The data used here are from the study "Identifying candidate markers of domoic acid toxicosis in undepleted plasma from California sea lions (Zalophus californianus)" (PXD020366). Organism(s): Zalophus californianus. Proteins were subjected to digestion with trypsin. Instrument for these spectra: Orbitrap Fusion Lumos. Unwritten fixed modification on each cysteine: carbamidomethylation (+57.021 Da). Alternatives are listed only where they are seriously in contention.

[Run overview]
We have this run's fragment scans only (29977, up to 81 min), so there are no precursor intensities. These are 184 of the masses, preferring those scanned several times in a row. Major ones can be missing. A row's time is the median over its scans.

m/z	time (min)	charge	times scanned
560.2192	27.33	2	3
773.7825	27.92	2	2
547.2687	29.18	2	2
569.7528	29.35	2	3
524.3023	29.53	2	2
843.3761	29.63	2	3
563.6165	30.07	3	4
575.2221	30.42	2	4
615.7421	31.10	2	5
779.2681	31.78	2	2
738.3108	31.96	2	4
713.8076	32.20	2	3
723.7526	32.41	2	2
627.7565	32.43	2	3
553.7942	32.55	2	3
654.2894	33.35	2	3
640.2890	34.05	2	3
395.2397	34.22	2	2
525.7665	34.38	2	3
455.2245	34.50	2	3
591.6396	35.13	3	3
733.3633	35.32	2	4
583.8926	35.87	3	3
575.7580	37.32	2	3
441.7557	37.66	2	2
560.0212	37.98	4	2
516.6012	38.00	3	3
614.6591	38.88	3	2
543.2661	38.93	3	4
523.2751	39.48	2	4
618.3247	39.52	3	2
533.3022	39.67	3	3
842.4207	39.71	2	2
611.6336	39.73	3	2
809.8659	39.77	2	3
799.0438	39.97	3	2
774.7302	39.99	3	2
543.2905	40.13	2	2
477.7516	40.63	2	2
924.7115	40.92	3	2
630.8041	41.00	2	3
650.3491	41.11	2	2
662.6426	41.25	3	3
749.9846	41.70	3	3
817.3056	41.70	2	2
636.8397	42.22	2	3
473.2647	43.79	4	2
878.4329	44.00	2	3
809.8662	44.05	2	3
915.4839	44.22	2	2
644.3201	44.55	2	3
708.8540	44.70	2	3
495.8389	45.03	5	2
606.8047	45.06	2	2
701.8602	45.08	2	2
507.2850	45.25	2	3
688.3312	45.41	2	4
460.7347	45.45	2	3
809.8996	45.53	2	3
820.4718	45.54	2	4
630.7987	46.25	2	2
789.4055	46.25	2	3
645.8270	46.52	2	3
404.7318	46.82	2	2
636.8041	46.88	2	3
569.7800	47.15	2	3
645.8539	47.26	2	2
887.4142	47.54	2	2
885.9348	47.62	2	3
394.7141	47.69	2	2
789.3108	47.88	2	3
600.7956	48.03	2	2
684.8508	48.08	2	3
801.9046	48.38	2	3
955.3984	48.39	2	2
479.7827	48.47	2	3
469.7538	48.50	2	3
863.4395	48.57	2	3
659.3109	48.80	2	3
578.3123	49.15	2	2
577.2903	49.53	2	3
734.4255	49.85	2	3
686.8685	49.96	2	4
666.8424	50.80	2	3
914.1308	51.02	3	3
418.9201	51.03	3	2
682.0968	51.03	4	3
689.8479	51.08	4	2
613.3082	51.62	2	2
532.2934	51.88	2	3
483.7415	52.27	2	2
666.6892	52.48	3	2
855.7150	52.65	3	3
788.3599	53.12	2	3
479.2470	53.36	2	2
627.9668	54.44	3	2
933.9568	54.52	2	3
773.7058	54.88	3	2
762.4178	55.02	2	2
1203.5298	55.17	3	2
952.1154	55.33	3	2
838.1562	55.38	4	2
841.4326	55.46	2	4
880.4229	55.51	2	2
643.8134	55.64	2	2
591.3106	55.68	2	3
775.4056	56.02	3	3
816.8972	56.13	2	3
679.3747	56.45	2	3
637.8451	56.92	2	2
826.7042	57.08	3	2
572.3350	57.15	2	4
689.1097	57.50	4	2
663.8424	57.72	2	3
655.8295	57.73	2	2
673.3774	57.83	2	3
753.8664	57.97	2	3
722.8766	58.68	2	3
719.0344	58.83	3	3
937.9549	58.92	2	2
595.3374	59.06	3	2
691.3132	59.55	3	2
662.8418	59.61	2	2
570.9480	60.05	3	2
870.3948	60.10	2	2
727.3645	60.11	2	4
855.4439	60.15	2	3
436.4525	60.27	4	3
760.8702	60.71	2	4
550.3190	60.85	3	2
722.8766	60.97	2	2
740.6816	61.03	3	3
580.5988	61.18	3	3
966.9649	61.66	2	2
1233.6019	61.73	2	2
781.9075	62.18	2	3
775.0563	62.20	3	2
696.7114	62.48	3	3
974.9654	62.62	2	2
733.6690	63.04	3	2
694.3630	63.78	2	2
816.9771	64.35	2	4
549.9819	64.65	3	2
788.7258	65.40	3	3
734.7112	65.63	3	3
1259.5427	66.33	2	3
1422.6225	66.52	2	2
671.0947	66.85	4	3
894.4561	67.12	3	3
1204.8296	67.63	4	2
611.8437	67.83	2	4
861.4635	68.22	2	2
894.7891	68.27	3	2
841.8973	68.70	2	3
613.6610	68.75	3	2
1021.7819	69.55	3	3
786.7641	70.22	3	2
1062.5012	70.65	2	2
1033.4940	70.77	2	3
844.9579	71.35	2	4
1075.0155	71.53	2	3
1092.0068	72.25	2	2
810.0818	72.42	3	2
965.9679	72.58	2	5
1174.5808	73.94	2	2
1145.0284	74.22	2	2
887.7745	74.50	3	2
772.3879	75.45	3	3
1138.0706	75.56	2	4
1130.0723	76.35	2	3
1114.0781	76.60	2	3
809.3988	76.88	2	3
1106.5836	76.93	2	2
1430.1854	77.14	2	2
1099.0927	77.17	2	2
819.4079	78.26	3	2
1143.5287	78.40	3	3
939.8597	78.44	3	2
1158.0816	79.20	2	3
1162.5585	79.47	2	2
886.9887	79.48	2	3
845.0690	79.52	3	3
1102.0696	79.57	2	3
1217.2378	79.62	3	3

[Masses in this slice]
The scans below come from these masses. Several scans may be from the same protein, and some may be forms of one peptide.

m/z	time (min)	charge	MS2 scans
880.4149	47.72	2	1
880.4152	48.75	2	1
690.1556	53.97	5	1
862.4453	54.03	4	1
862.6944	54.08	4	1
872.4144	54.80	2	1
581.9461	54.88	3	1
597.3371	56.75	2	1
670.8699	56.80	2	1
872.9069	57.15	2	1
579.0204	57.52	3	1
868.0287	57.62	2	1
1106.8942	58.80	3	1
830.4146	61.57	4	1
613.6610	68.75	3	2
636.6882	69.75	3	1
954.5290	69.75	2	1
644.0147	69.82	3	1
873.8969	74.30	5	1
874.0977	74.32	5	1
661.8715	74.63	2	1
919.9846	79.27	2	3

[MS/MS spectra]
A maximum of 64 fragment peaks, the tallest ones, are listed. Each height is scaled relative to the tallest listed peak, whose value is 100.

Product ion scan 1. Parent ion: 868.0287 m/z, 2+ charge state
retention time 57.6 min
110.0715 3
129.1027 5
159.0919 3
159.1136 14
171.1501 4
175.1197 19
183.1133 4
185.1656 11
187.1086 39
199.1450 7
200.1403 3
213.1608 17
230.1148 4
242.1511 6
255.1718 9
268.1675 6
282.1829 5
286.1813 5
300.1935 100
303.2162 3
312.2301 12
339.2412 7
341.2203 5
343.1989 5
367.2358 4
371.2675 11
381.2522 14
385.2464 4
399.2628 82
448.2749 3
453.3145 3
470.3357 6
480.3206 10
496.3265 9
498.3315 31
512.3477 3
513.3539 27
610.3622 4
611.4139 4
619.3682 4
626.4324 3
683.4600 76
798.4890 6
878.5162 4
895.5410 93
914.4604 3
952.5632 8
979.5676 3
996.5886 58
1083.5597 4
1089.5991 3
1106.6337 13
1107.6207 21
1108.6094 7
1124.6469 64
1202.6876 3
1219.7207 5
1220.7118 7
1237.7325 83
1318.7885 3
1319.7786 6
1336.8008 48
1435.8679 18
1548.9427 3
Fragment assignments: y1 +R 175.12 | y2 +K 303.22 | y4 +PI 513.35 | y5 +I 626.43 | y6 +G 683.46 | y7 +D 798.49 | y8 +P 895.54 | y8²⁺ 448.27 | y9 +T 996.59 | y10 +Q 1124.65 | y11 +I 1237.73 | y11²⁺ 619.37 | y12 +V 1336.80 | y13 +V 1435.87 | y14 +I 1548.94 | b2 +SV 187.11 | b3 +I 300.19 | b4 +V 399.26 | b5 +V 498.33 | b6 +I 611.41 | y4-NH3 496.33 | y8-NH3 878.52 | y9-NH3 979.57 | y10-H2O 1106.63 | y10-NH3 1107.62 | y11-H2O 1219.72 | y11-NH3 1220.71 | y11-H2O²⁺ 610.36 | y12-H2O 1318.79 | b3-H2O 282.18 | b4-H2O 381.25 | b5-H2O 480.32 | a2 159.11 | a4 371.27 | a5 470.34 | internal-VV-CO 171.15 | internal-VI-CO 185.17 | internal-VV 199.15 | internal-VI 213.16 | internal-QT 230.11 | internal-IQ 242.15 | internal-GIP 268.17 | internal-VIV 312.23 | internal-PIK 339.24 | internal-VIQ 341.22 | internal-IQT 343.20
Likeliest peptide: SVIVVIQTPDGIPIKR
Probability correct: 99%
Not ruled out: none in contention
Source protein: Complement C3 (C3, A0A6J2C6Z1)

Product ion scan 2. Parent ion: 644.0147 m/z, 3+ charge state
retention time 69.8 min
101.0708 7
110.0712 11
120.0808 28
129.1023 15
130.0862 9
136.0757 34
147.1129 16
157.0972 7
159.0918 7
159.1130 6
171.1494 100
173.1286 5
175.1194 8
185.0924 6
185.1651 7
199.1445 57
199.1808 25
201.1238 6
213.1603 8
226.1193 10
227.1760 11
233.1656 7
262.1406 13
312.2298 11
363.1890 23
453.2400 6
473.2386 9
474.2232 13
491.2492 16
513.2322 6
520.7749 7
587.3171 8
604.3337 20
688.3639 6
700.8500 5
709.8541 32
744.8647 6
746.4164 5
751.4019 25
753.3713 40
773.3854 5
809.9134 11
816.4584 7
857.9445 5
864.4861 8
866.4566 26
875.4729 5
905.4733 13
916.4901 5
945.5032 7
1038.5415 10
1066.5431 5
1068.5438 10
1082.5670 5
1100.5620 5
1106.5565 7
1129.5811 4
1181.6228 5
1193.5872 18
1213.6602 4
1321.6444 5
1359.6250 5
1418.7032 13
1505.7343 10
Fragment assignments: nothing assigned
Likeliest peptide: no reliable match

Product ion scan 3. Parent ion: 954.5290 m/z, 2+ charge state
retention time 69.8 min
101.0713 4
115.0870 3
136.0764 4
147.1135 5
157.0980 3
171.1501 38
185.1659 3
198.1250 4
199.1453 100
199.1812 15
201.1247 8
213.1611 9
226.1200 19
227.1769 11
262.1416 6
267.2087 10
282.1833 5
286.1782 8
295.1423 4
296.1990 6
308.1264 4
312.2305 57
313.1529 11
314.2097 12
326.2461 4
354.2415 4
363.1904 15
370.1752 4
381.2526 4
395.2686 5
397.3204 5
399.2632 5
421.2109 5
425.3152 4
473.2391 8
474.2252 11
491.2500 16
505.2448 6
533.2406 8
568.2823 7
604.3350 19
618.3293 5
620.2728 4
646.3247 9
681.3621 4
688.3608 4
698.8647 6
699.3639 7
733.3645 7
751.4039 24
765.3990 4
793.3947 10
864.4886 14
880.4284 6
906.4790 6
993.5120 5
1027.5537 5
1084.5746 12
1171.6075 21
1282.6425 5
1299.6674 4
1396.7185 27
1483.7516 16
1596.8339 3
Fragment assignments: y1 +K 147.11 | y2 +D 262.14 | y3 +T 363.19 | y4 +Q 491.25 | y5 +I 604.34 | y6 +F 751.40 | y7 +L 864.49 | y8 +Y 1027.55 | y9 +G 1084.57 | y10 +S 1171.61 | y11 +Q 1299.67 | y12 +P 1396.72 | y12²⁺ 698.86 | y13 +S 1483.75 | y14 +I 1596.83 | b2 +VV 199.15 | b3 +L 312.23 | b4 +I 425.32 | y4-H2O 473.24 | y4-NH3 474.23 | y11-NH3 1282.64 | a2 171.15 | a4 397.32 | internal-VL-CO 185.17 | internal-PQ-CO 198.13 | internal-LI-CO 199.18 | internal-IS 201.12 | internal-VL 213.16 | internal-PQ 226.12 | internal-LI 227.18 | internal-SPQ-H2O 295.14 | internal-LIS-H2O 296.20 | internal-SGY 308.13 | internal-SPQ 313.15 | internal-LIS 314.21 | internal-VLI 326.25 | internal-PQSG 370.18 | internal-SGYL 421.21 | internal-PQSGY 533.24 | internal-PQSGYL 646.32 | immonium Q 101.07 | immonium Y 136.08 | y12²⁺+i 699.36
Likeliest peptide: VVLISPQSGYLFIQTDK
Probability correct: 99%
Not ruled out: none in contention
Source protein: Complement C3 (C3, A0A6J2C6Z1)

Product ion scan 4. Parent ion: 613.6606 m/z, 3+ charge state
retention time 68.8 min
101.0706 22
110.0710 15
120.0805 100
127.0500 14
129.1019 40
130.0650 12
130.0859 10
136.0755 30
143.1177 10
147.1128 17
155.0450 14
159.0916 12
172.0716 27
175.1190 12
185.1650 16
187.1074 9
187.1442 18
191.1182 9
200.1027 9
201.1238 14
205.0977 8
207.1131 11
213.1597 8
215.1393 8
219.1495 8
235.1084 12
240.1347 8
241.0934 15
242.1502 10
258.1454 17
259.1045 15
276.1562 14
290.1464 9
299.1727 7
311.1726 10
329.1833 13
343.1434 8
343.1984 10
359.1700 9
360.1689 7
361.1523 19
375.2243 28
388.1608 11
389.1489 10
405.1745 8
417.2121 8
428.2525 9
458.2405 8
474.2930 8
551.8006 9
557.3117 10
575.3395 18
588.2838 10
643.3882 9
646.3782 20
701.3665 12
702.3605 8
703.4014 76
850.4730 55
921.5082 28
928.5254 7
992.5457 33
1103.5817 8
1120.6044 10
Fragment assignments: y1 +K 147.11 | y2 +E 276.16 | y3 +V 375.22 | y4 +V 474.29 | y5 +T 575.34 | y6 +A 646.38 | y7 +G 703.40 | y8 +F 850.47 | y9 +A 921.51 | y10 +A 992.55 | y11 +Q 1120.60 | b2 +GN 172.07 | b3 +S 259.10 | y1-H2O 129.10 | y1-NH3 130.09 | y2-H2O 258.15 | y7-H2O²⁺ 343.20 | y11-NH3 1103.58 | y11-H2O²⁺ 551.80 | b2-NH3 155.05 | b3-H2O 241.09 | b4-H2O 388.16 | b4-NH3 389.15 | b6-H2O 588.28 | b7-H2O 701.37 | internal-TI-CO 187.14 | internal-QA 200.10 | internal-VT 201.12 | internal-FG 205.10 | internal-SF-CO 207.11 | internal-TI 215.14 | internal-SF 235.11 | internal-IQ 242.15 | internal-GATV 329.18 | immonium Q 101.07 | immonium F 120.08
Likeliest peptide: GNSFVTIQAAFGATVVEK
Probability correct: 99%
Not ruled out: none in contention
Source protein: Complement C3 (C3, A0A6J2C6Z1)

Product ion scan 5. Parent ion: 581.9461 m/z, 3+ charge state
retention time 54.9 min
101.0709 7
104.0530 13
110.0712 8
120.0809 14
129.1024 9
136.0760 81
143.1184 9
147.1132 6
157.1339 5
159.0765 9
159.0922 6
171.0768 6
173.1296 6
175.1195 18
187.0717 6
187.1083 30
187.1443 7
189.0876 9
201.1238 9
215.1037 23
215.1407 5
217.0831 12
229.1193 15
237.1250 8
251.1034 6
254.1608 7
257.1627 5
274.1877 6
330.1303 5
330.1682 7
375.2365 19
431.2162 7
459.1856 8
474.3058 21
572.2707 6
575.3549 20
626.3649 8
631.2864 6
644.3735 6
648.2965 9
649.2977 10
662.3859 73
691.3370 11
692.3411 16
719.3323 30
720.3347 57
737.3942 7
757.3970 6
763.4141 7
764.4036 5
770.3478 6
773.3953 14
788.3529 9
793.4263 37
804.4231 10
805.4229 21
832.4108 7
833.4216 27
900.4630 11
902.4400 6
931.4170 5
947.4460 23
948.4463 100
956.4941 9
Fragment assignments: y1 +R 175.12 | y2 +V 274.19 | y3 +T 375.24 | y4 +V 474.31 | y5 +T 575.35 | y6 +S 662.39 | y7 +M 793.43 | y8 +Y 956.49 | b2 +TD 217.08 | b3 +L 330.17 | b4 +T 431.22 | b8 788.35 | y2-NH3 257.16 | y6-H2O 644.37 | a2 189.09 | immonium M 104.05 | immonium Y 136.08
Likeliest peptide: TDLTGANDYMSTVTVR
Probability correct: 99%
Not ruled out: none in contention
Source protein: Complement C3 (C3, A0A6J2C6Z1)

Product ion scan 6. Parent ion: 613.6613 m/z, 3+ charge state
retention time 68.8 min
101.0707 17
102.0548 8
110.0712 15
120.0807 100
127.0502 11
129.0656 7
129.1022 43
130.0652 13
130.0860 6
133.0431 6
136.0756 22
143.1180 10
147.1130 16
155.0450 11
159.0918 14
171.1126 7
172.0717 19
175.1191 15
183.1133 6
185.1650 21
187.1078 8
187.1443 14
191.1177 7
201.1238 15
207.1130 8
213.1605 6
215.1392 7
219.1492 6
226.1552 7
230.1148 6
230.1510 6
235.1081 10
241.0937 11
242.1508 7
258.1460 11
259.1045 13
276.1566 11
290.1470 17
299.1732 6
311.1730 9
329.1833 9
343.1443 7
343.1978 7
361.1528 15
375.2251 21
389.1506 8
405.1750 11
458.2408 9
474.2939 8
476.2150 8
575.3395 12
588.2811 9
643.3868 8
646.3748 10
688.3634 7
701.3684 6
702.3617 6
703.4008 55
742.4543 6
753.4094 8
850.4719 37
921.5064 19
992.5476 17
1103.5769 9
Same precursor as scan 4 and at about the same time. Shared peaks include that scan's y3, y4, y5, y6, y7, y8, y9 and y10.
Fragment assignments: y1 +K 147.11 | y2 +E 276.16 | y3 +V 375.23 | y4 +V 474.29 | y5 +T 575.34 | y6 +A 646.37 | y7 +G 703.40 | y8 +F 850.47 | y9 +A 921.51 | y10 +A 992.55 | b2 +GN 172.07 | b3 +S 259.10 | y1-H2O 129.10 | y1-NH3 130.09 | y2-H2O 258.15 | y7-H2O²⁺ 343.20 | y11-NH3 1103.58 | b2-NH3 155.05 | b3-H2O 241.09 | b4-NH3 389.15 | b6-H2O 588.28 | b7-H2O 701.37 | internal-GA 129.07 | internal-VT-H2O 183.11 | internal-TI-CO 187.14 | internal-VT 201.12 | internal-SF-CO 207.11 | internal-TI 215.14 | internal-GAT 230.11 | internal-SF 235.11 | internal-IQ 242.15 | internal-GATV 329.18 | immonium Q 101.07 | immonium E 102.05 | immonium F 120.08
Likeliest peptide: GNSFVTIQAAFGATVVEK
Probability correct: 99%
Not ruled out: none in contention
Source protein: Complement C3 (C3, A0A6J2C6Z1)

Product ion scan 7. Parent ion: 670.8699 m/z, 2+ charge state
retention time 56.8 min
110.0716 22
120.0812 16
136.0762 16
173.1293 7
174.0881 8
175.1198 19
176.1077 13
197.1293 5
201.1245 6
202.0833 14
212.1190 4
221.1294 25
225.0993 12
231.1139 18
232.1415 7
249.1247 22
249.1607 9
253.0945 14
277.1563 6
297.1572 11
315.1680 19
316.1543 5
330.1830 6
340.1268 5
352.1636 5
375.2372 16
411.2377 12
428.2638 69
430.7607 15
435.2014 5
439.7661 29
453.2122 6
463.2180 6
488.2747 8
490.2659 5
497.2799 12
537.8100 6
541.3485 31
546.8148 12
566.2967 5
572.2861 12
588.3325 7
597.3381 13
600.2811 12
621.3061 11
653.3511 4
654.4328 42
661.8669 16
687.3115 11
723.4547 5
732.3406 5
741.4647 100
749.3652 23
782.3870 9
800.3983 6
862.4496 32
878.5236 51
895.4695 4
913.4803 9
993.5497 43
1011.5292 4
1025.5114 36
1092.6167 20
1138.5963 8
Fragment assignments: y1 +R 175.12 | y2 +G 232.14 | y4 +PV 428.26 | y5 +L 541.35 | y6 +L 654.43 | y7 +S 741.46 | y8 +H 878.52 | y8²⁺ 439.77 | y9 +D 993.55 | y9²⁺ 497.28 | y10 +V 1092.62 | y10²⁺ 546.81 | y11²⁺ +T 597.34 | b2 +FT 249.12 | b4 +VD 463.22 | b5 +H 600.28 | b6 +S 687.31 | b7 +L 800.40 | b8 +L 913.48 | y4-NH3 411.24 | y7-H2O 723.45 | y8-H2O²⁺ 430.76 | y9-H2O²⁺ 488.27 | y10-H2O²⁺ 537.81 | y11-H2O²⁺ 588.33 | b2-H2O 231.11 | b3-H2O 330.18 | b7-H2O 782.39 | b8-H2O 895.47 | a2 221.13 | a5 572.29 | prec-H2O²⁺ 661.87 | internal-TV-CO 173.13 | internal-PV 197.13 | internal-TV 201.12 | internal-HS 225.10 | internal-DH 253.09 | internal-TVD 316.15 | internal-DHS 340.13 | internal-VDH 352.16 | internal-TVDH 453.21 | immonium H 110.07 | immonium F 120.08
Likeliest peptide: FTVDHSLLPVGR
Probability correct: 99%
Not ruled out: none in contention
Source protein: Complement C3 (C3, A0A6J2C6Z1)

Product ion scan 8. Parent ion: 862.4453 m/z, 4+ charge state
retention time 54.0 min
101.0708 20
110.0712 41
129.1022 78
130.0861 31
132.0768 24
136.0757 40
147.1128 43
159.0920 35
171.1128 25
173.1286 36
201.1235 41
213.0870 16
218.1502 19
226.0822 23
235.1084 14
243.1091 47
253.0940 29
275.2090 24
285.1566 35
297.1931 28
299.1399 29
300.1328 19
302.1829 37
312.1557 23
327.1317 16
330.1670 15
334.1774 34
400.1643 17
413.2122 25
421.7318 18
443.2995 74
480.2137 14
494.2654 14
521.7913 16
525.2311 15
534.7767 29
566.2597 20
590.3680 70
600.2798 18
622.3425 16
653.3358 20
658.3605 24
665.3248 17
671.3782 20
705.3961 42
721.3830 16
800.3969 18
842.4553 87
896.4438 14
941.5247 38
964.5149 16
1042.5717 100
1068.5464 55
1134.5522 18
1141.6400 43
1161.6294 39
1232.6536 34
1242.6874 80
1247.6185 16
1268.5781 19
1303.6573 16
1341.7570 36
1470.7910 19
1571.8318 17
Fragment assignments: y1 +K 147.11 | y2 +K 275.21 | y4 +PA 443.30 | y5 +F 590.37 | y6 +D 705.40 | y7 +H 842.46 | y7²⁺ 421.73 | y8 +V 941.52 | y9 +T 1042.57 | y9²⁺ 521.79 | y10 +V 1141.64 | y11 +T 1242.69 | y12 +V 1341.76 | y12²⁺ 671.38 | y13 +E 1470.79 | y23²⁺ 1303.66 | b2 +LG 171.11 | b3 +N 285.16 | b4 +Q 413.21 | y1-H2O 129.10 | y1-NH3 130.09 | b5-NH3 525.23 | internal-TV-CO 173.13 | internal-TV 201.12 | internal-NQ 243.11 | internal-HD 253.09 | internal-PAK 297.19 | internal-GNQ 300.13 | internal-ETV-H2O 312.16 | internal-ETV 330.17 | internal-HDF 400.16 | immonium Q 101.07 | immonium H 110.07
Likeliest peptide: LGNQETVVLEAHDLNQNTEVTVTVHDFPAKK
Probability correct: 99%
Not ruled out: none in contention
Source protein: Complement C3 (C3, A0A6J2C6Z1)

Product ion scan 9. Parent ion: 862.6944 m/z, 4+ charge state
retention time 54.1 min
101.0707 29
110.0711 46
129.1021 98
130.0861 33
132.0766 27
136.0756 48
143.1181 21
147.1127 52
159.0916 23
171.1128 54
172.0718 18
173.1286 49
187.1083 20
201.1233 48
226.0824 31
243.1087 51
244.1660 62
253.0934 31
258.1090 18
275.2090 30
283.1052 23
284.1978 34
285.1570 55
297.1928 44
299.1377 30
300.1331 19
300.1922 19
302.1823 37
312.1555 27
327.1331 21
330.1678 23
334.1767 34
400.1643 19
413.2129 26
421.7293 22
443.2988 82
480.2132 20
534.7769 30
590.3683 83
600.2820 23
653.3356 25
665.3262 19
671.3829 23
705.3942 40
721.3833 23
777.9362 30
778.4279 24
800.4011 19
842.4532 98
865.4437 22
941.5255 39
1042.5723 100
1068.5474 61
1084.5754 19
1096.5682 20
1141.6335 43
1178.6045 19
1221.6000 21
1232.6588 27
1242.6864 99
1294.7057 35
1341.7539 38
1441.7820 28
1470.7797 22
Fragment assignments: y1 +K 147.11 | y2 +K 275.21 | y4 +PA 443.30 | y5 +F 590.37 | y6 +D 705.39 | y7 +H 842.45 | y7²⁺ 421.73 | y8 +V 941.53 | y9 +T 1042.57 | y10 +V 1141.63 | y11 +T 1242.69 | y12 +V 1341.75 | y12²⁺ 671.38 | y13 +E 1470.78 | b2 +LG 171.11 | b3 +N 285.16 | b4 +Q 413.21 | y1-H2O 129.10 | y1-NH3 130.09 | a2 143.12 | internal-GN 172.07 | internal-TV-CO 173.13 | internal-TV 201.12 | internal-NQ 243.11 | internal-HD 253.09 | internal-QE 258.11 | internal-PAK 297.19 | internal-GNQ 300.13 | internal-TVV 300.19 | internal-ETV-H2O 312.16 | internal-ETV 330.17 | internal-HDF 400.16 | immonium Q 101.07 | immonium H 110.07
Likeliest peptide: LGNQETVVLEAHDLNQNTEVTVTVHDFPAKK picked at isotope +1
Probability correct: 95%
Not ruled out: none in contention
Source protein: Complement C3 (C3, A0A6J2C6Z1)

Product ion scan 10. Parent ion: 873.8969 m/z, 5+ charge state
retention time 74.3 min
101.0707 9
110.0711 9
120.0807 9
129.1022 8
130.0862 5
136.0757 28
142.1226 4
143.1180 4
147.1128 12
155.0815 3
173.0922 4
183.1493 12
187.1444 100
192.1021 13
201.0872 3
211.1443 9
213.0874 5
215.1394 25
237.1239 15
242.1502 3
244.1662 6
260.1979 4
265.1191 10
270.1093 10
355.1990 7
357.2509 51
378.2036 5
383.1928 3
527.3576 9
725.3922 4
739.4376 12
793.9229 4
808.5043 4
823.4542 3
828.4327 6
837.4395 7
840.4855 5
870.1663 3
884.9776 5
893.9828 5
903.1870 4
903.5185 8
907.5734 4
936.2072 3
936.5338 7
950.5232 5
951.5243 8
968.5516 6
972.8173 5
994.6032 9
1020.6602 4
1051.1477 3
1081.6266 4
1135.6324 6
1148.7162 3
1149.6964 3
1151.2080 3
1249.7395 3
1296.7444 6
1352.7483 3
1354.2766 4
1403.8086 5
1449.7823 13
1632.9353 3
Fragment assignments: y1 +K 147.11 | y2 +I 260.20 | y3 +P 357.25 | y5 +GI 527.36 | y7 +PD 739.44 | y8 +T 840.49 | y9 +Q 968.55 | y10 +I 1081.63 | y19²⁺ 994.60 | y20²⁺ +L 1051.15 | y22²⁺ +SL 1151.21 | b2 +TI 215.14 | b3 +Y 378.20 | y1-H2O 129.10 | y1-NH3 130.09 | y8-NH3 823.45 | y9-NH3 951.52 | a2 187.14 | internal-PG 155.08 | internal-LP-CO 183.15 | internal-LP 211.14 | internal-PD 213.09 | internal-YT-CO 237.12 | internal-IQ 242.15 | internal-YT 265.12 | internal-PDG 270.11 | internal-PDGI 383.19 | immonium Q 101.07 | immonium H 110.07 | immonium F 120.08 | immonium Y 136.08
Likeliest peptide: TIYTPGSTVLYRIFTVDHSLLPVGRSVIVVIQTPDGIPIK
Probability correct: 90%
Not ruled out: none in contention
Source protein: Complement C3 (C3, A0A6J2C6Z1)

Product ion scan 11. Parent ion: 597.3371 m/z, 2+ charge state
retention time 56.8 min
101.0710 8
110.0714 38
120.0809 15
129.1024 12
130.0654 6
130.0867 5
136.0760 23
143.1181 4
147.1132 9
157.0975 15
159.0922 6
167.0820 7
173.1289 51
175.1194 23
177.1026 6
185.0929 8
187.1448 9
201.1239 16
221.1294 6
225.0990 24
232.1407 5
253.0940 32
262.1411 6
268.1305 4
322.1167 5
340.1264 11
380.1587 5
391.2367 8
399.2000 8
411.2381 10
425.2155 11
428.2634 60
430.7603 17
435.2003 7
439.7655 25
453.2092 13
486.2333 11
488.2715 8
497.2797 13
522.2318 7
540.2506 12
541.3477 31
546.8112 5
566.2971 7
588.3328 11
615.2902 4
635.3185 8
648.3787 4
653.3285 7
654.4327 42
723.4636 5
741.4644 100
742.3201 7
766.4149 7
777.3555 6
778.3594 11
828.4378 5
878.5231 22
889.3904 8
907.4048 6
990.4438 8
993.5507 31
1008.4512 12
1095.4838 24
Relative to scan 7, the neutral mass is about 147.07 Da lighter. The peaks in common include scan 7's y5, y6, y7, y8, y8²⁺, y9, y9²⁺ and y10²⁺. Shifted by that mass: that scan's b5 to 453.21 (b4 here), b7 to 653.33 (b6 here), b8 to 766.41 (b7 here).
Fragment assignments: y1 +R 175.12 | y2 +G 232.14 | y4 +PV 428.26 | y5 +L 541.35 | y6 +L 654.43 | y7 +S 741.46 | y8 +H 878.52 | y8²⁺ 439.77 | y9 +D 993.55 | y9²⁺ 497.28 | y10²⁺ +V 546.81 | b2 +TV 201.12 | b4 +DH 453.21 | b6 +SL 653.33 | b7 +L 766.41 | y4-NH3 411.24 | y8-H2O²⁺ 430.76 | y9-H2O²⁺ 488.27 | b4-H2O 435.20 | b5-H2O 522.23 | b6-H2O 635.32 | a2 173.13 | a4 425.22 | prec-H2O²⁺ 588.33 | internal-VG-CO 129.10 | internal-VG 157.10 | internal-HS 225.10 | internal-DH 253.09 | internal-DHS-H2O 322.12 | internal-DHS 340.13 | immonium H 110.07
Likeliest peptide: TVDHSLLPVGR
Probability correct: 99%
Not ruled out: none in contention
Source protein: Complement C3 (C3, A0A6J2C6Z1)

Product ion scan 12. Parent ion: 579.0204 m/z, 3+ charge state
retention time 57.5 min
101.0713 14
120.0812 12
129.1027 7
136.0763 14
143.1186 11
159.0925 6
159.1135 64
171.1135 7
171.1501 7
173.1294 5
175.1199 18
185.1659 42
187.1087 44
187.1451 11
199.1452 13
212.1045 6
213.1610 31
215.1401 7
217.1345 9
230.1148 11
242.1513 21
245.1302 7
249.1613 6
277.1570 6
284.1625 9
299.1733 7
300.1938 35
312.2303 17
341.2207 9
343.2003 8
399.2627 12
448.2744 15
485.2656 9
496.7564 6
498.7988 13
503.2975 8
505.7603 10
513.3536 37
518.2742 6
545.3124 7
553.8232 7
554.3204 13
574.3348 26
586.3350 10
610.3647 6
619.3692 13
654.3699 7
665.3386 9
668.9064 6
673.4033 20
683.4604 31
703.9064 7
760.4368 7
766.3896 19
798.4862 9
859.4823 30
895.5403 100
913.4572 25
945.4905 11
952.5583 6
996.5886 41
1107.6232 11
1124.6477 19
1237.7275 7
Same neutral mass as scan 1, at another charge and at about the same time. Shared peaks include that scan's y6, y7, y8, y8²⁺, y9, y10, y11 and y11²⁺.
Fragment assignments: y1 +R 175.12 | y4 +PIK 513.35 | y6 +GI 683.46 | y7 +D 798.49 | y8 +P 895.54 | y8²⁺ 448.27 | y9 +T 996.59 | y9²⁺ 498.80 | y10 +Q 1124.65 | y11 +I 1237.73 | y11²⁺ 619.37 | y12²⁺ +V 668.91 | b2 +SV 187.11 | b3 +I 300.19 | b4 +V 399.26 | y10-NH3 1107.62 | y10-H2O²⁺ 553.82 | y11-H2O²⁺ 610.36 | a2 159.11 | internal-GI-CO 143.12 | internal-GI 171.11 | internal-VV-CO 171.15 | internal-VI-CO 185.17 | internal-VV 199.15 | internal-QT-H2O 212.10 | internal-VI 213.16 | internal-QT 230.11 | internal-IQ 242.15 | internal-VIV 312.23 | internal-VIQ 341.22 | internal-IQT 343.20 | immonium Q 101.07
Likeliest peptide: SVIVVIQTPDGIPIKR
Probability correct: 99%
Not ruled out: none in contention
Source protein: Complement C3 (C3, A0A6J2C6Z1)

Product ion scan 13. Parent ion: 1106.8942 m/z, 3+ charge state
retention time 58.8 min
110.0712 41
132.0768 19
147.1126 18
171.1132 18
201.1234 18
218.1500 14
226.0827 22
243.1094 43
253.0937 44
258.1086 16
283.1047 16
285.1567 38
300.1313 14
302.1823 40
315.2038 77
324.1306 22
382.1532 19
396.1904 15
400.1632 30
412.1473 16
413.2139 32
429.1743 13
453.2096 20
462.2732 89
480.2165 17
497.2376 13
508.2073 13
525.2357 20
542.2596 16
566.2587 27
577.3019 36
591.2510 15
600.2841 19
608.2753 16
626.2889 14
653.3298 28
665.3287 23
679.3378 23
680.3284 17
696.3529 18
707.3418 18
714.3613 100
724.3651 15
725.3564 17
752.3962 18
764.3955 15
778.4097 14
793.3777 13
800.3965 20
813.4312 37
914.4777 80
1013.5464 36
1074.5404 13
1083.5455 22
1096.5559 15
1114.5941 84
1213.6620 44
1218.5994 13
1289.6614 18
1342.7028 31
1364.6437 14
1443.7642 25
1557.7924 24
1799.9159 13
Compared with scan 8, this peptide measures about 128.09 Da lighter. Recurring here: that scan's b2, b3, b4 and y1. Moved by the same mass: that scan's y4 to 315.20 (y3 here), y5 to 462.27 (y4 here), y6 to 577.30 (y5 here), y7 to 714.36 (y6 here), y8 to 813.43 (y7 here).
Fragment assignments: y1 +K 147.11 | y2 +A 218.15 | y3 +P 315.20 | y4 +F 462.27 | y5 +D 577.30 | y6 +H 714.36 | y7 +V 813.43 | y8 +T 914.48 | y9 +V 1013.55 | y10 +T 1114.59 | y11 +V 1213.66 | y12 +E 1342.70 | y13 +T 1443.76 | y14 +N 1557.79 | y16 +NQ 1799.92 | b2 +LG 171.11 | b3 +N 285.16 | b4 +Q 413.21 | b5 +E 542.26 | y2-NH3 201.12 | y6-H2O 696.35 | b4-NH3 396.19 | b5-NH3 525.24 | b6-NH3 626.29 | b7-H2O 724.37 | b7-NH3 725.36 | internal-NQ 243.11 | internal-HD 253.09 | internal-QE 258.11 | internal-GNQ 300.13 | internal-AHD 324.13 | internal-HDF 400.16 | internal-GNQE 429.17 | internal-TVHD 453.21 | immonium H 110.07
Likeliest peptide: LGNQETVVLEAHDLNQNTEVTVTVHDFPAK
Probability correct: 99%
Not ruled out: none in contention
Source protein: Complement C3 (C3, A0A6J2C6Z1)

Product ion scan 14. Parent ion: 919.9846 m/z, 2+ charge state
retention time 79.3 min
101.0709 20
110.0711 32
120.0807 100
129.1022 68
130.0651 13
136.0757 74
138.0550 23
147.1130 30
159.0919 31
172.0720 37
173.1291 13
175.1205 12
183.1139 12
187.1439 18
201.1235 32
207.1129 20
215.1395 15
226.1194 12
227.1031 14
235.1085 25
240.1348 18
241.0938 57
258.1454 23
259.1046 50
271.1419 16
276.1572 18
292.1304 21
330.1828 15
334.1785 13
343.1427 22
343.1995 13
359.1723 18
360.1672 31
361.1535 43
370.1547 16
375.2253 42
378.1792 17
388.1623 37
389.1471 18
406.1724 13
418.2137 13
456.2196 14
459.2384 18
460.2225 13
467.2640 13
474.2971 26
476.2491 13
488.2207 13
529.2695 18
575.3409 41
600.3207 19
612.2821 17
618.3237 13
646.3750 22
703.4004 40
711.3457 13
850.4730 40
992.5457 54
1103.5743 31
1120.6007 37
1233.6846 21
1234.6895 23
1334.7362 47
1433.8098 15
The same neutral mass as scan 4, at another charge, but 11 min later. Recurring here: that scan's y3, y4, y5, y6, y7, y8, y10 and y11.
Fragment assignments: y1 +K 147.11 | y2 +E 276.16 | y3 +V 375.23 | y4 +V 474.30 | y5 +T 575.34 | y6 +A 646.38 | y7 +G 703.40 | y8 +F 850.47 | y10 +AA 992.55 | y11 +Q 1120.60 | y12 +I 1233.68 | y13 +T 1334.74 | y14 +V 1433.81 | b2 +GN 172.07 | b3 +S 259.10 | b4 +F 406.17 | y1-H2O 129.10 | y2-H2O 258.15 | y11-NH3 1103.57 | b3-H2O 241.09 | b4-H2O 388.16 | b4-NH3 389.15 | b5-NH3 488.22 | a4 378.18 | internal-VT-CO 173.13 | internal-VT-H2O 183.11 | internal-TI-CO 187.14 | internal-VT 201.12 | internal-SF-CO 207.11 | internal-TI 215.14 | internal-SF 235.11 | internal-QAA 271.14 | internal-SFV 334.18 | internal-TIQ 343.20 | immonium Q 101.07 | immonium F 120.08 | y12+i 1234.69
Likeliest peptide: GNSFVTIQAAFGATVVEK
Probability correct: 99%
Not ruled out: none in contention
Source protein: Complement C3 (C3, A0A6J2C6Z1)

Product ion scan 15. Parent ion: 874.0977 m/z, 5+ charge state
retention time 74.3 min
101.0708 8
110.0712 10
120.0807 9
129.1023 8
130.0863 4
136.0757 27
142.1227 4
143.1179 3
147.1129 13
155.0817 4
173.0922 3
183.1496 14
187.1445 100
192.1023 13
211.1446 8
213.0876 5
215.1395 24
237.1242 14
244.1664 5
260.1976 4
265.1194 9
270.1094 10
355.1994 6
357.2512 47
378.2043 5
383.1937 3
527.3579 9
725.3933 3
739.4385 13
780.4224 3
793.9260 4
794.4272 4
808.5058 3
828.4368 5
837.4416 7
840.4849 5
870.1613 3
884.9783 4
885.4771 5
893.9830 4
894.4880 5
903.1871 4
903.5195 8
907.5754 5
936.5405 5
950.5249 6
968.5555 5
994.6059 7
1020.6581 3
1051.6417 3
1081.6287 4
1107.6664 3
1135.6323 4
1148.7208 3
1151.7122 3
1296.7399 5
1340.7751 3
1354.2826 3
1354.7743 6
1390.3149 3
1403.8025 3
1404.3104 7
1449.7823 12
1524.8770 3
Fragment assignments: y1 +K 147.11 | y2 +I 260.20 | y3 +P 357.25 | y5 +GI 527.36 | y7 +PD 739.44 | y8 +T 840.48 | y10 +IQ 1081.63 | y19²⁺ 994.61 | b2 +TI 215.14 | b3 +Y 378.20 | y1-H2O 129.10 | y1-NH3 130.09 | a2 187.14 | internal-PG 155.08 | internal-LP-CO 183.15 | internal-LP 211.14 | internal-PD 213.09 | internal-YT-CO 237.12 | internal-YT 265.12 | internal-PDG 270.11 | internal-PDGI 383.19 | immonium Q 101.07 | immonium H 110.07 | immonium F 120.08 | immonium Y 136.08
Likeliest peptide: TIYTPGSTVLYRIFTVDHSLLPVGRSVIVVIQTPDGIPIK picked at isotope +1
Probability correct: 90%
Not ruled out: none in contention
Source protein: Complement C3 (C3, A0A6J2C6Z1)

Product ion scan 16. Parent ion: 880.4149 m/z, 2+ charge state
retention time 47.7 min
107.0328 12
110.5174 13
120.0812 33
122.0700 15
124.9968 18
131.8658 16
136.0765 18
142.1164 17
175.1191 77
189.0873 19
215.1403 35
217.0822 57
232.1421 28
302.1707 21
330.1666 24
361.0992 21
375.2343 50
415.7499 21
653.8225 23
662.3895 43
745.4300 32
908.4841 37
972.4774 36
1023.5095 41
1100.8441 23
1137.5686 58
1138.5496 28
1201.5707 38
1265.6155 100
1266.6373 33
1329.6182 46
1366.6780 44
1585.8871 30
Compared with scan 5, this peptide measures about 16.00 Da heavier. Recurring here: that scan's b2, b3, y1, y3 and y6. Shifted by that mass: scan 5's y8 to 972.48.
Fragment assignments: y1 +R 175.12 | y3 +TV 375.23 | y6 +STV 662.39 | y8 +YM[+15.9949] 972.48 | y10 +ND 1201.57 | y12 +GA 1329.62 | b2 +TD 217.08 | b3 +L 330.17 | y8-CH4SO 908.48 | y9-CH4SO 1023.51 | y12-CH4SO 1265.62 | a2 189.09 | a3 302.17 | immonium Y 136.08
Likeliest peptide: TDLTGANDYM[+15.9949]STVTVR
Probability correct: 99%
Not ruled out: none in contention
Source protein: Complement C3 (C3, A0A6J2C6Z1)

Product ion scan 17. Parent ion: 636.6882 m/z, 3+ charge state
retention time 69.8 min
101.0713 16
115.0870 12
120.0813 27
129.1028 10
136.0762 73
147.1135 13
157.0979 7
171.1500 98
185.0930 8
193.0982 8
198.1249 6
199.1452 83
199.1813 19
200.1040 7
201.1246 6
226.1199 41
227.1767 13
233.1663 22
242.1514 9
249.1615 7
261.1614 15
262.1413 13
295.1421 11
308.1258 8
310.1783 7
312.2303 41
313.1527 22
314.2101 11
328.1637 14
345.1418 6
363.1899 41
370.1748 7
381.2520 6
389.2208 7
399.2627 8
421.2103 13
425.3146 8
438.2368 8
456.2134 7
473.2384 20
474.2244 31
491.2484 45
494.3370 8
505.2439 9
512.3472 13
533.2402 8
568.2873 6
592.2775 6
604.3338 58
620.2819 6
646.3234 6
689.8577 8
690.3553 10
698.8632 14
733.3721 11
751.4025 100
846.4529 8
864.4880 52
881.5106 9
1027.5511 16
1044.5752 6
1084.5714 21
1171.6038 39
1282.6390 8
The same neutral mass as scan 3, in a different charge state and at about the same time. Recurring here: scan 3's y4, y5, y6, y7, y8, y9, y10 and y12²⁺.
Fragment assignments: y1 +K 147.11 | y2 +D 262.14 | y3 +T 363.19 | y4 +Q 491.25 | y5 +I 604.33 | y6 +F 751.40 | y7 +L 864.49 | y8 +Y 1027.55 | y9 +G 1084.57 | y10 +S 1171.60 | y12²⁺ +PQ 698.86 | b2 +VV 199.15 | b3 +L 312.23 | b4 +I 425.31 | b5 +S 512.35 | b9 881.51 | b10 +Y 1044.58 | y1-H2O 129.10 | y4-H2O 473.24 | y4-NH3 474.22 | y11-NH3 1282.64 | y12-H2O²⁺ 689.86 | y12-NH3²⁺ 690.36 | y13-H2O²⁺ 733.37 | y15-H2O²⁺ 846.45 | b5-H2O 494.34 | a2 171.15 | internal-SP-CO 157.10 | internal-SP 185.09 | internal-PQ-CO 198.12 | internal-LI-CO 199.18 | internal-IS 201.12 | internal-PQ 226.12 | internal-LI 227.18 | internal-LF-CO 233.17 | internal-IQ 242.15 | internal-LF 261.16 | internal-SPQ-H2O 295.14 | internal-SGY 308.13 | internal-SPQ 313.15 | internal-LIS 314.21 | internal-QTD 345.14 | internal-PQSG 370.17 | internal-FIQ 389.22 | internal-SGYL 421.21 | internal-PQSGY 533.24 | internal-PQSGYL 646.32 | immonium Q 101.07 | immonium F 120.08 | immonium Y 136.08
Likeliest peptide: VVLISPQSGYLFIQTDK
Probability correct: 99%
Not ruled out: none in contention
Source protein: Complement C3 (C3, A0A6J2C6Z1)

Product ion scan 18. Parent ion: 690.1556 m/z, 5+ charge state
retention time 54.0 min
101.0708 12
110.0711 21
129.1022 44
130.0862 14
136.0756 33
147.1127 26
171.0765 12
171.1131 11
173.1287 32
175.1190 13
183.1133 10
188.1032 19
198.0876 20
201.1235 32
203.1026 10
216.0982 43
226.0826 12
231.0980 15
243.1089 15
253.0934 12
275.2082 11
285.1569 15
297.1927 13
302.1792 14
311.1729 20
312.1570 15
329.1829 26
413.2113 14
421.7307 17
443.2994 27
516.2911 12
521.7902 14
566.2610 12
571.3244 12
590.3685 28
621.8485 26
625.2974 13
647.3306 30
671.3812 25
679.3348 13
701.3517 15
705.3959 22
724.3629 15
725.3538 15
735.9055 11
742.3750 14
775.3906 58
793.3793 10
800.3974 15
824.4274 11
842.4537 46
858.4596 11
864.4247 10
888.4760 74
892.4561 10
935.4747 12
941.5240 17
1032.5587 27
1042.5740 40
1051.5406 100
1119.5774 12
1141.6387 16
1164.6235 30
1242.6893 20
The same neutral mass as scan 8, at another charge and at about the same time. Shared peaks include scan 8's y7, y7²⁺, y8, y9, y9²⁺, y10, y11 and y12²⁺.
Fragment assignments: y1 +K 147.11 | y2 +K 275.21 | y4 +PA 443.30 | y5 +F 590.37 | y6 +D 705.40 | y7 +H 842.45 | y7²⁺ 421.73 | y8 +V 941.52 | y9 +T 1042.57 | y9²⁺ 521.79 | y10 +V 1141.64 | y10²⁺ 571.32 | y11 +T 1242.69 | y11²⁺ 621.85 | y12²⁺ +V 671.38 | y13²⁺ +E 735.91 | b2 +LG 171.11 | b3 +N 285.16 | b4 +Q 413.21 | b7 +ETV 742.38 | y1-H2O 129.10 | y1-NH3 130.09 | b6-H2O 625.30 | b7-H2O 724.36 | b7-NH3 725.35 | internal-PAK 297.19 | immonium Q 101.07 | immonium H 110.07
Likeliest peptide: LGNQETVVLEAHDLNQNTEVTVTVHDFPAKK
Probability correct: 99%
Not ruled out: none in contention
Source protein: Complement C3 (C3, A0A6J2C6Z1)

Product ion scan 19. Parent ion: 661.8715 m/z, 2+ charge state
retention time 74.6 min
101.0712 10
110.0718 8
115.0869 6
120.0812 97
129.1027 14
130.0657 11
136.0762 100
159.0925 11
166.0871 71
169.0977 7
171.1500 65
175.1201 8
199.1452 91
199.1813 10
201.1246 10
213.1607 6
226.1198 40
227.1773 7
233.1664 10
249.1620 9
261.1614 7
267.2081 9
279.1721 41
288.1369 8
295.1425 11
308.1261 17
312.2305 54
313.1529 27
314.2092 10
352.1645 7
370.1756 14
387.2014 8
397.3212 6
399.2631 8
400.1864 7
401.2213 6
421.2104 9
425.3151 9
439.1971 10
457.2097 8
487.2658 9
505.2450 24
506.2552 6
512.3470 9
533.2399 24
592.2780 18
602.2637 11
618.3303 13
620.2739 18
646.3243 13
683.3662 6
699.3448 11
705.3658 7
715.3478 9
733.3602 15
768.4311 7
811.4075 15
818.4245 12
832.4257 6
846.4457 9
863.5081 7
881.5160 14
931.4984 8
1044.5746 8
Relative to scan 17, the neutral mass is about 585.31 Da lighter. Shared peaks include that scan's b2, b3, b4, b5, b9 and b10. Shifted by that mass: scan 17's y6 to 166.09 (y1 here), y7 to 279.17 (y2 here).
Fragment assignments: y1 +F 166.09 | y2 +L 279.17 | y7 811.41 | b2 +VV 199.15 | b3 +L 312.23 | b4 +I 425.32 | b5 +S 512.35 | b9 881.52 | b10 +Y 1044.57 | y2-H2O 261.16 | b9-H2O 863.51 | a2 171.15 | a4 397.32 | internal-LI-CO 199.18 | internal-IS 201.12 | internal-VL 213.16 | internal-PQ 226.12 | internal-LI 227.18 | internal-SPQ-H2O 295.14 | internal-SGY 308.13 | internal-SPQ 313.15 | internal-LIS 314.21 | internal-PQSG 370.18 | internal-SPQS 400.19 | internal-SGYL 421.21 | internal-PQSGY 533.24 | internal-PQSGYL 646.32 | immonium Q 101.07 | immonium F 120.08 | immonium Y 136.08
Likeliest peptide: VVLISPQSGYLF
Probability correct: 99%
Not ruled out: none in contention
Source protein: Complement C3 (C3, A0A6J2C6Z1)

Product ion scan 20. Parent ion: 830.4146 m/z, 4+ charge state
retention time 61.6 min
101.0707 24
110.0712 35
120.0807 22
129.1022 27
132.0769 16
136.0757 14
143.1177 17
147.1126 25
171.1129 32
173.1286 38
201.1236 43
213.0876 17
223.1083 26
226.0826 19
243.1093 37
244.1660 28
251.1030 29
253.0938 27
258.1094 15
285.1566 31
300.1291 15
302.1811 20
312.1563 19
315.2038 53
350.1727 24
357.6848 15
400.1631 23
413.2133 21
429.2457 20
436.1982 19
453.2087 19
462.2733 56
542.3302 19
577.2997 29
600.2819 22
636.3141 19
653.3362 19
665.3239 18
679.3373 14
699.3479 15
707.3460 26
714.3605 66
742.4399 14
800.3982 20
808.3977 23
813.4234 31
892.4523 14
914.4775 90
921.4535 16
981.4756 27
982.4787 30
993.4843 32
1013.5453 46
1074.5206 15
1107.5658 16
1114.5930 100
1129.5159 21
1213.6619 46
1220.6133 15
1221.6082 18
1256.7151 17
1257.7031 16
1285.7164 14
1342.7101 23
The same neutral mass as scan 13, in a different charge state, but 3 min later. The peaks in common include scan 13's y5, y6, y7, y8, y9, y10, y11 and y12.
Fragment assignments: y1 +K 147.11 | y3 +PA 315.20 | y4 +F 462.27 | y5 +D 577.30 | y6 +H 714.36 | y6²⁺ 357.68 | y7 +V 813.42 | y8 +T 914.48 | y9 +V 1013.55 | y10 +T 1114.59 | y11 +V 1213.66 | y12 +E 1342.71 | b2 +LG 171.11 | b3 +N 285.16 | b4 +Q 413.21 | y1-H2O 129.10 | y2-NH3 201.12 | y19-NH3²⁺ 1074.52 | a2 143.12 | internal-NQ 243.11 | internal-HD 253.09 | internal-QE 258.11 | internal-GNQ 300.13 | internal-HDF 400.16 | internal-TVHD 453.21 | immonium Q 101.07 | immonium H 110.07 | immonium F 120.08
Likeliest peptide: LGNQETVVLEAHDLNQNTEVTVTVHDFPAK
Probability correct: 90%
Not ruled out: none in contention
Source protein: Complement C3 (C3, A0A6J2C6Z1)

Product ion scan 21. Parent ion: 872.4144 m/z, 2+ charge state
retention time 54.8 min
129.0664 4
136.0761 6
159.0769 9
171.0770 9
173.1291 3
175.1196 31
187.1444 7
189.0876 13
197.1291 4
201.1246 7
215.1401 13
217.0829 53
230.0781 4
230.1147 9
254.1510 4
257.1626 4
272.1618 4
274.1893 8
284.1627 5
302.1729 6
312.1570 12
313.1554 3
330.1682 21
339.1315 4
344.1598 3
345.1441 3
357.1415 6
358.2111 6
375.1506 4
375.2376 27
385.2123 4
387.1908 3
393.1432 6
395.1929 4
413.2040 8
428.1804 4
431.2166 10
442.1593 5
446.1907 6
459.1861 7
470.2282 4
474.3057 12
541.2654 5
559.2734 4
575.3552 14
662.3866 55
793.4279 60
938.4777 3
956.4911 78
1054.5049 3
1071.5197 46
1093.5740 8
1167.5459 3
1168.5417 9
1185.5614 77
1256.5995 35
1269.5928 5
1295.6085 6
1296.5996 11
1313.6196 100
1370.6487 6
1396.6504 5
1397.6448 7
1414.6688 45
Same neutral mass as scan 5, in a different charge state and at about the same time. The peaks in common include scan 5's y1, y2, y3, y4, y5, y6, y7 and y8.
Fragment assignments: y1 +R 175.12 | y2 +V 274.19 | y3 +T 375.24 | y4 +V 474.31 | y5 +T 575.36 | y6 +S 662.39 | y7 +M 793.43 | y8 +Y 956.49 | y9 +D 1071.52 | y10 +N 1185.56 | y11 +A 1256.60 | y12 +G 1313.62 | y13 +T 1414.67 | b2 +TD 217.08 | b3 +L 330.17 | b4 +T 431.22 | b6 +GA 559.27 | y2-NH3 257.16 | y3-NH3 358.21 | y8-H2O 938.48 | y10-H2O 1167.55 | y10-NH3 1168.54 | y12-H2O 1295.61 | y12-NH3 1296.60 | y13-H2O 1396.65 | y13-NH3 1397.64 | b3-H2O 312.16 | b4-H2O 413.20 | b5-H2O 470.23 | b6-H2O 541.27 | a2 189.09 | a3 302.17 | internal-GA 129.07 | internal-TG 159.08 | internal-TV-CO 173.13 | internal-LT-CO 187.14 | internal-LT-H2O 197.13 | internal-TV 201.12 | internal-LT 215.14 | internal-ND 230.08 | internal-TGA 230.11 | internal-LTG-H2O 254.15 | internal-LTG 272.16 | internal-TGAN 344.16 | internal-DLTG 387.19 | internal-NDY 393.14 | immonium Y 136.08
Likeliest peptide: TDLTGANDYMSTVTVR
Probability correct: 99%
Not ruled out: none in contention
Source protein: Complement C3 (C3, A0A6J2C6Z1)

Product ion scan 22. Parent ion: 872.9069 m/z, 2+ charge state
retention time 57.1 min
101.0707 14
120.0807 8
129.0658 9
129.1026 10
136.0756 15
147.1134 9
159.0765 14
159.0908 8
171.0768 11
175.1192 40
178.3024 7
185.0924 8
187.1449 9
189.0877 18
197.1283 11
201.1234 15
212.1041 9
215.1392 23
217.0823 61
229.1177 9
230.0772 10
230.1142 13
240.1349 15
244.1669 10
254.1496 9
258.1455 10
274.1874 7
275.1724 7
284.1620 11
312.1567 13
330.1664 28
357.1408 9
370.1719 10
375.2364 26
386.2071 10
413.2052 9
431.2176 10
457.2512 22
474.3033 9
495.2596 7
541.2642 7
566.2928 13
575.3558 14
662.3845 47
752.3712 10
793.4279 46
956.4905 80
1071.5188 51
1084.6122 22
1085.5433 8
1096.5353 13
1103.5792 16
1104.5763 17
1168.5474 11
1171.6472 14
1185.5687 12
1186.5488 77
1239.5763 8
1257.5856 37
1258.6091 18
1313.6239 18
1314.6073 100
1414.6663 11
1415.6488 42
Against scan 5, the neutral mass is about 0.98 Da heavier. Recurring here: that scan's y1, y2, y3, y4, y5, y6, y7 and y8.
Fragment assignments: y1 +R 175.12 | y2 +V 274.19 | y3 +T 375.24 | y4 +V 474.30 | y5 +T 575.36 | y6 +S 662.38 | y7 +M 793.43 | y8 +Y 956.49 | y9 +D 1071.52 | y10 +N[+0.9840] 1186.55 | y11 +A 1257.59 | y12 +G 1314.61 | y13 +T 1415.65 | b2 +TD 217.08 | b3 +L 330.17 | b4 +T 431.22 | y10-H2O 1168.55 | y11-H2O 1239.58 | b3-H2O 312.16 | b4-H2O 413.21 | b6-H2O 541.26 | a2 189.09 | internal-GA-CO 101.07 | internal-GA 129.07 | internal-TG 159.08 | internal-LT-CO 187.14 | internal-LT-H2O 197.13 | internal-TV 201.12 | internal-TGA-H2O 212.10 | internal-LT 215.14 | internal-DL 229.12 | internal-TGA 230.11 | immonium Y 136.08
Likeliest peptide: TDLTGAN[+0.9840]DYMSTVTVR
Probability correct: 99%
Not ruled out: none in contention
Source protein: Complement C3 (C3, A0A6J2C6Z1)

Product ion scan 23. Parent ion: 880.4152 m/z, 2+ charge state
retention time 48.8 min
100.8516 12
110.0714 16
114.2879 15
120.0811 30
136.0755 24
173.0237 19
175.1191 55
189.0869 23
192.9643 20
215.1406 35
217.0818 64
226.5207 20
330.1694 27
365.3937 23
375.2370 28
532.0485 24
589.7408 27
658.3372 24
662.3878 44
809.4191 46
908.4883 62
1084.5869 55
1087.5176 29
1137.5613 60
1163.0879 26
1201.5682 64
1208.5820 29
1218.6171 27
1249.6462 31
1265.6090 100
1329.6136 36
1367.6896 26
The same precursor as scan 16. Recurring here: scan 16's b2, b3, y1, y3, y6, y10 and y12.
Fragment assignments: y1 +R 175.12 | y3 +TV 375.24 | y6 +STV 662.39 | y7 +M[+15.9949] 809.42 | y9 +DY 1087.52 | y10 +N 1201.57 | y12 +GA 1329.61 | b2 +TD 217.08 | b3 +L 330.17 | y8-CH4SO 908.49 | y10-CH4SO 1137.56 | a2 189.09 | immonium Y 136.08
Likeliest peptide: TDLTGANDYM[+15.9949]STVTVR
Probability correct: 99%
Not ruled out: none in contention
Source protein: Complement C3 (C3, A0A6J2C6Z1)

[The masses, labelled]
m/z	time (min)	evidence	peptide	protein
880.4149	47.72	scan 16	TDLTGANDYM[+15.9949]STVTVR	Complement C3 (A0A6J2C6Z1)
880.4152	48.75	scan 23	TDLTGANDYM[+15.9949]STVTVR	Complement C3 (A0A6J2C6Z1)
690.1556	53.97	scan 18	LGNQETVVLEAHDLNQNTEVTVTVHDFPAKK	Complement C3 (A0A6J2C6Z1)
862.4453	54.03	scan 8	LGNQETVVLEAHDLNQNTEVTVTVHDFPAKK	Complement C3 (A0A6J2C6Z1)
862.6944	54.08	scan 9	LGNQETVVLEAHDLNQNTEVTVTVHDFPAKK picked at isotope +1	Complement C3 (A0A6J2C6Z1)
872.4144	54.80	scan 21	TDLTGANDYMSTVTVR	Complement C3 (A0A6J2C6Z1)
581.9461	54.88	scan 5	TDLTGANDYMSTVTVR	Complement C3 (A0A6J2C6Z1)
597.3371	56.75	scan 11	TVDHSLLPVGR	Complement C3 (A0A6J2C6Z1)
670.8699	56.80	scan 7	FTVDHSLLPVGR	Complement C3 (A0A6J2C6Z1)
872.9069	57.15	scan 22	TDLTGAN[+0.9840]DYMSTVTVR	Complement C3 (A0A6J2C6Z1)
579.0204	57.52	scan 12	SVIVVIQTPDGIPIKR	Complement C3 (A0A6J2C6Z1)
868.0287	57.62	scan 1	SVIVVIQTPDGIPIKR	Complement C3 (A0A6J2C6Z1)
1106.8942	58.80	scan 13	LGNQETVVLEAHDLNQNTEVTVTVHDFPAK	Complement C3 (A0A6J2C6Z1)
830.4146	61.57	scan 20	LGNQETVVLEAHDLNQNTEVTVTVHDFPAK	Complement C3 (A0A6J2C6Z1)
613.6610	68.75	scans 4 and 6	GNSFVTIQAAFGATVVEK	Complement C3 (A0A6J2C6Z1)
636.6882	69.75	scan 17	VVLISPQSGYLFIQTDK	Complement C3 (A0A6J2C6Z1)
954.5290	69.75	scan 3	VVLISPQSGYLFIQTDK	Complement C3 (A0A6J2C6Z1)
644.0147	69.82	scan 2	unlabelled	-
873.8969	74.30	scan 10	TIYTPGSTVLYRIFTVDHSLLPVGRSVIVVIQTPDGIPIK	Complement C3 (A0A6J2C6Z1)
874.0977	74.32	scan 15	TIYTPGSTVLYRIFTVDHSLLPVGRSVIVVIQTPDGIPIK picked at isotope +1	Complement C3 (A0A6J2C6Z1)
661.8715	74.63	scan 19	VVLISPQSGYLF	Complement C3 (A0A6J2C6Z1)
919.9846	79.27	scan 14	GNSFVTIQAAFGATVVEK	Complement C3 (A0A6J2C6Z1)

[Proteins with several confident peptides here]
- Scans 1, 3, 4, 5, 6, 7, 8, 9, 10, 11, 12, 13, 14, 15, 16, 17, 18, 19, 20, 21, 22 and 23: 10 peptides of Complement C3 (C3, A0A6J2C6Z1). These scans cover residues 35-65, 73-88 and 100-175 of its 1661 residues.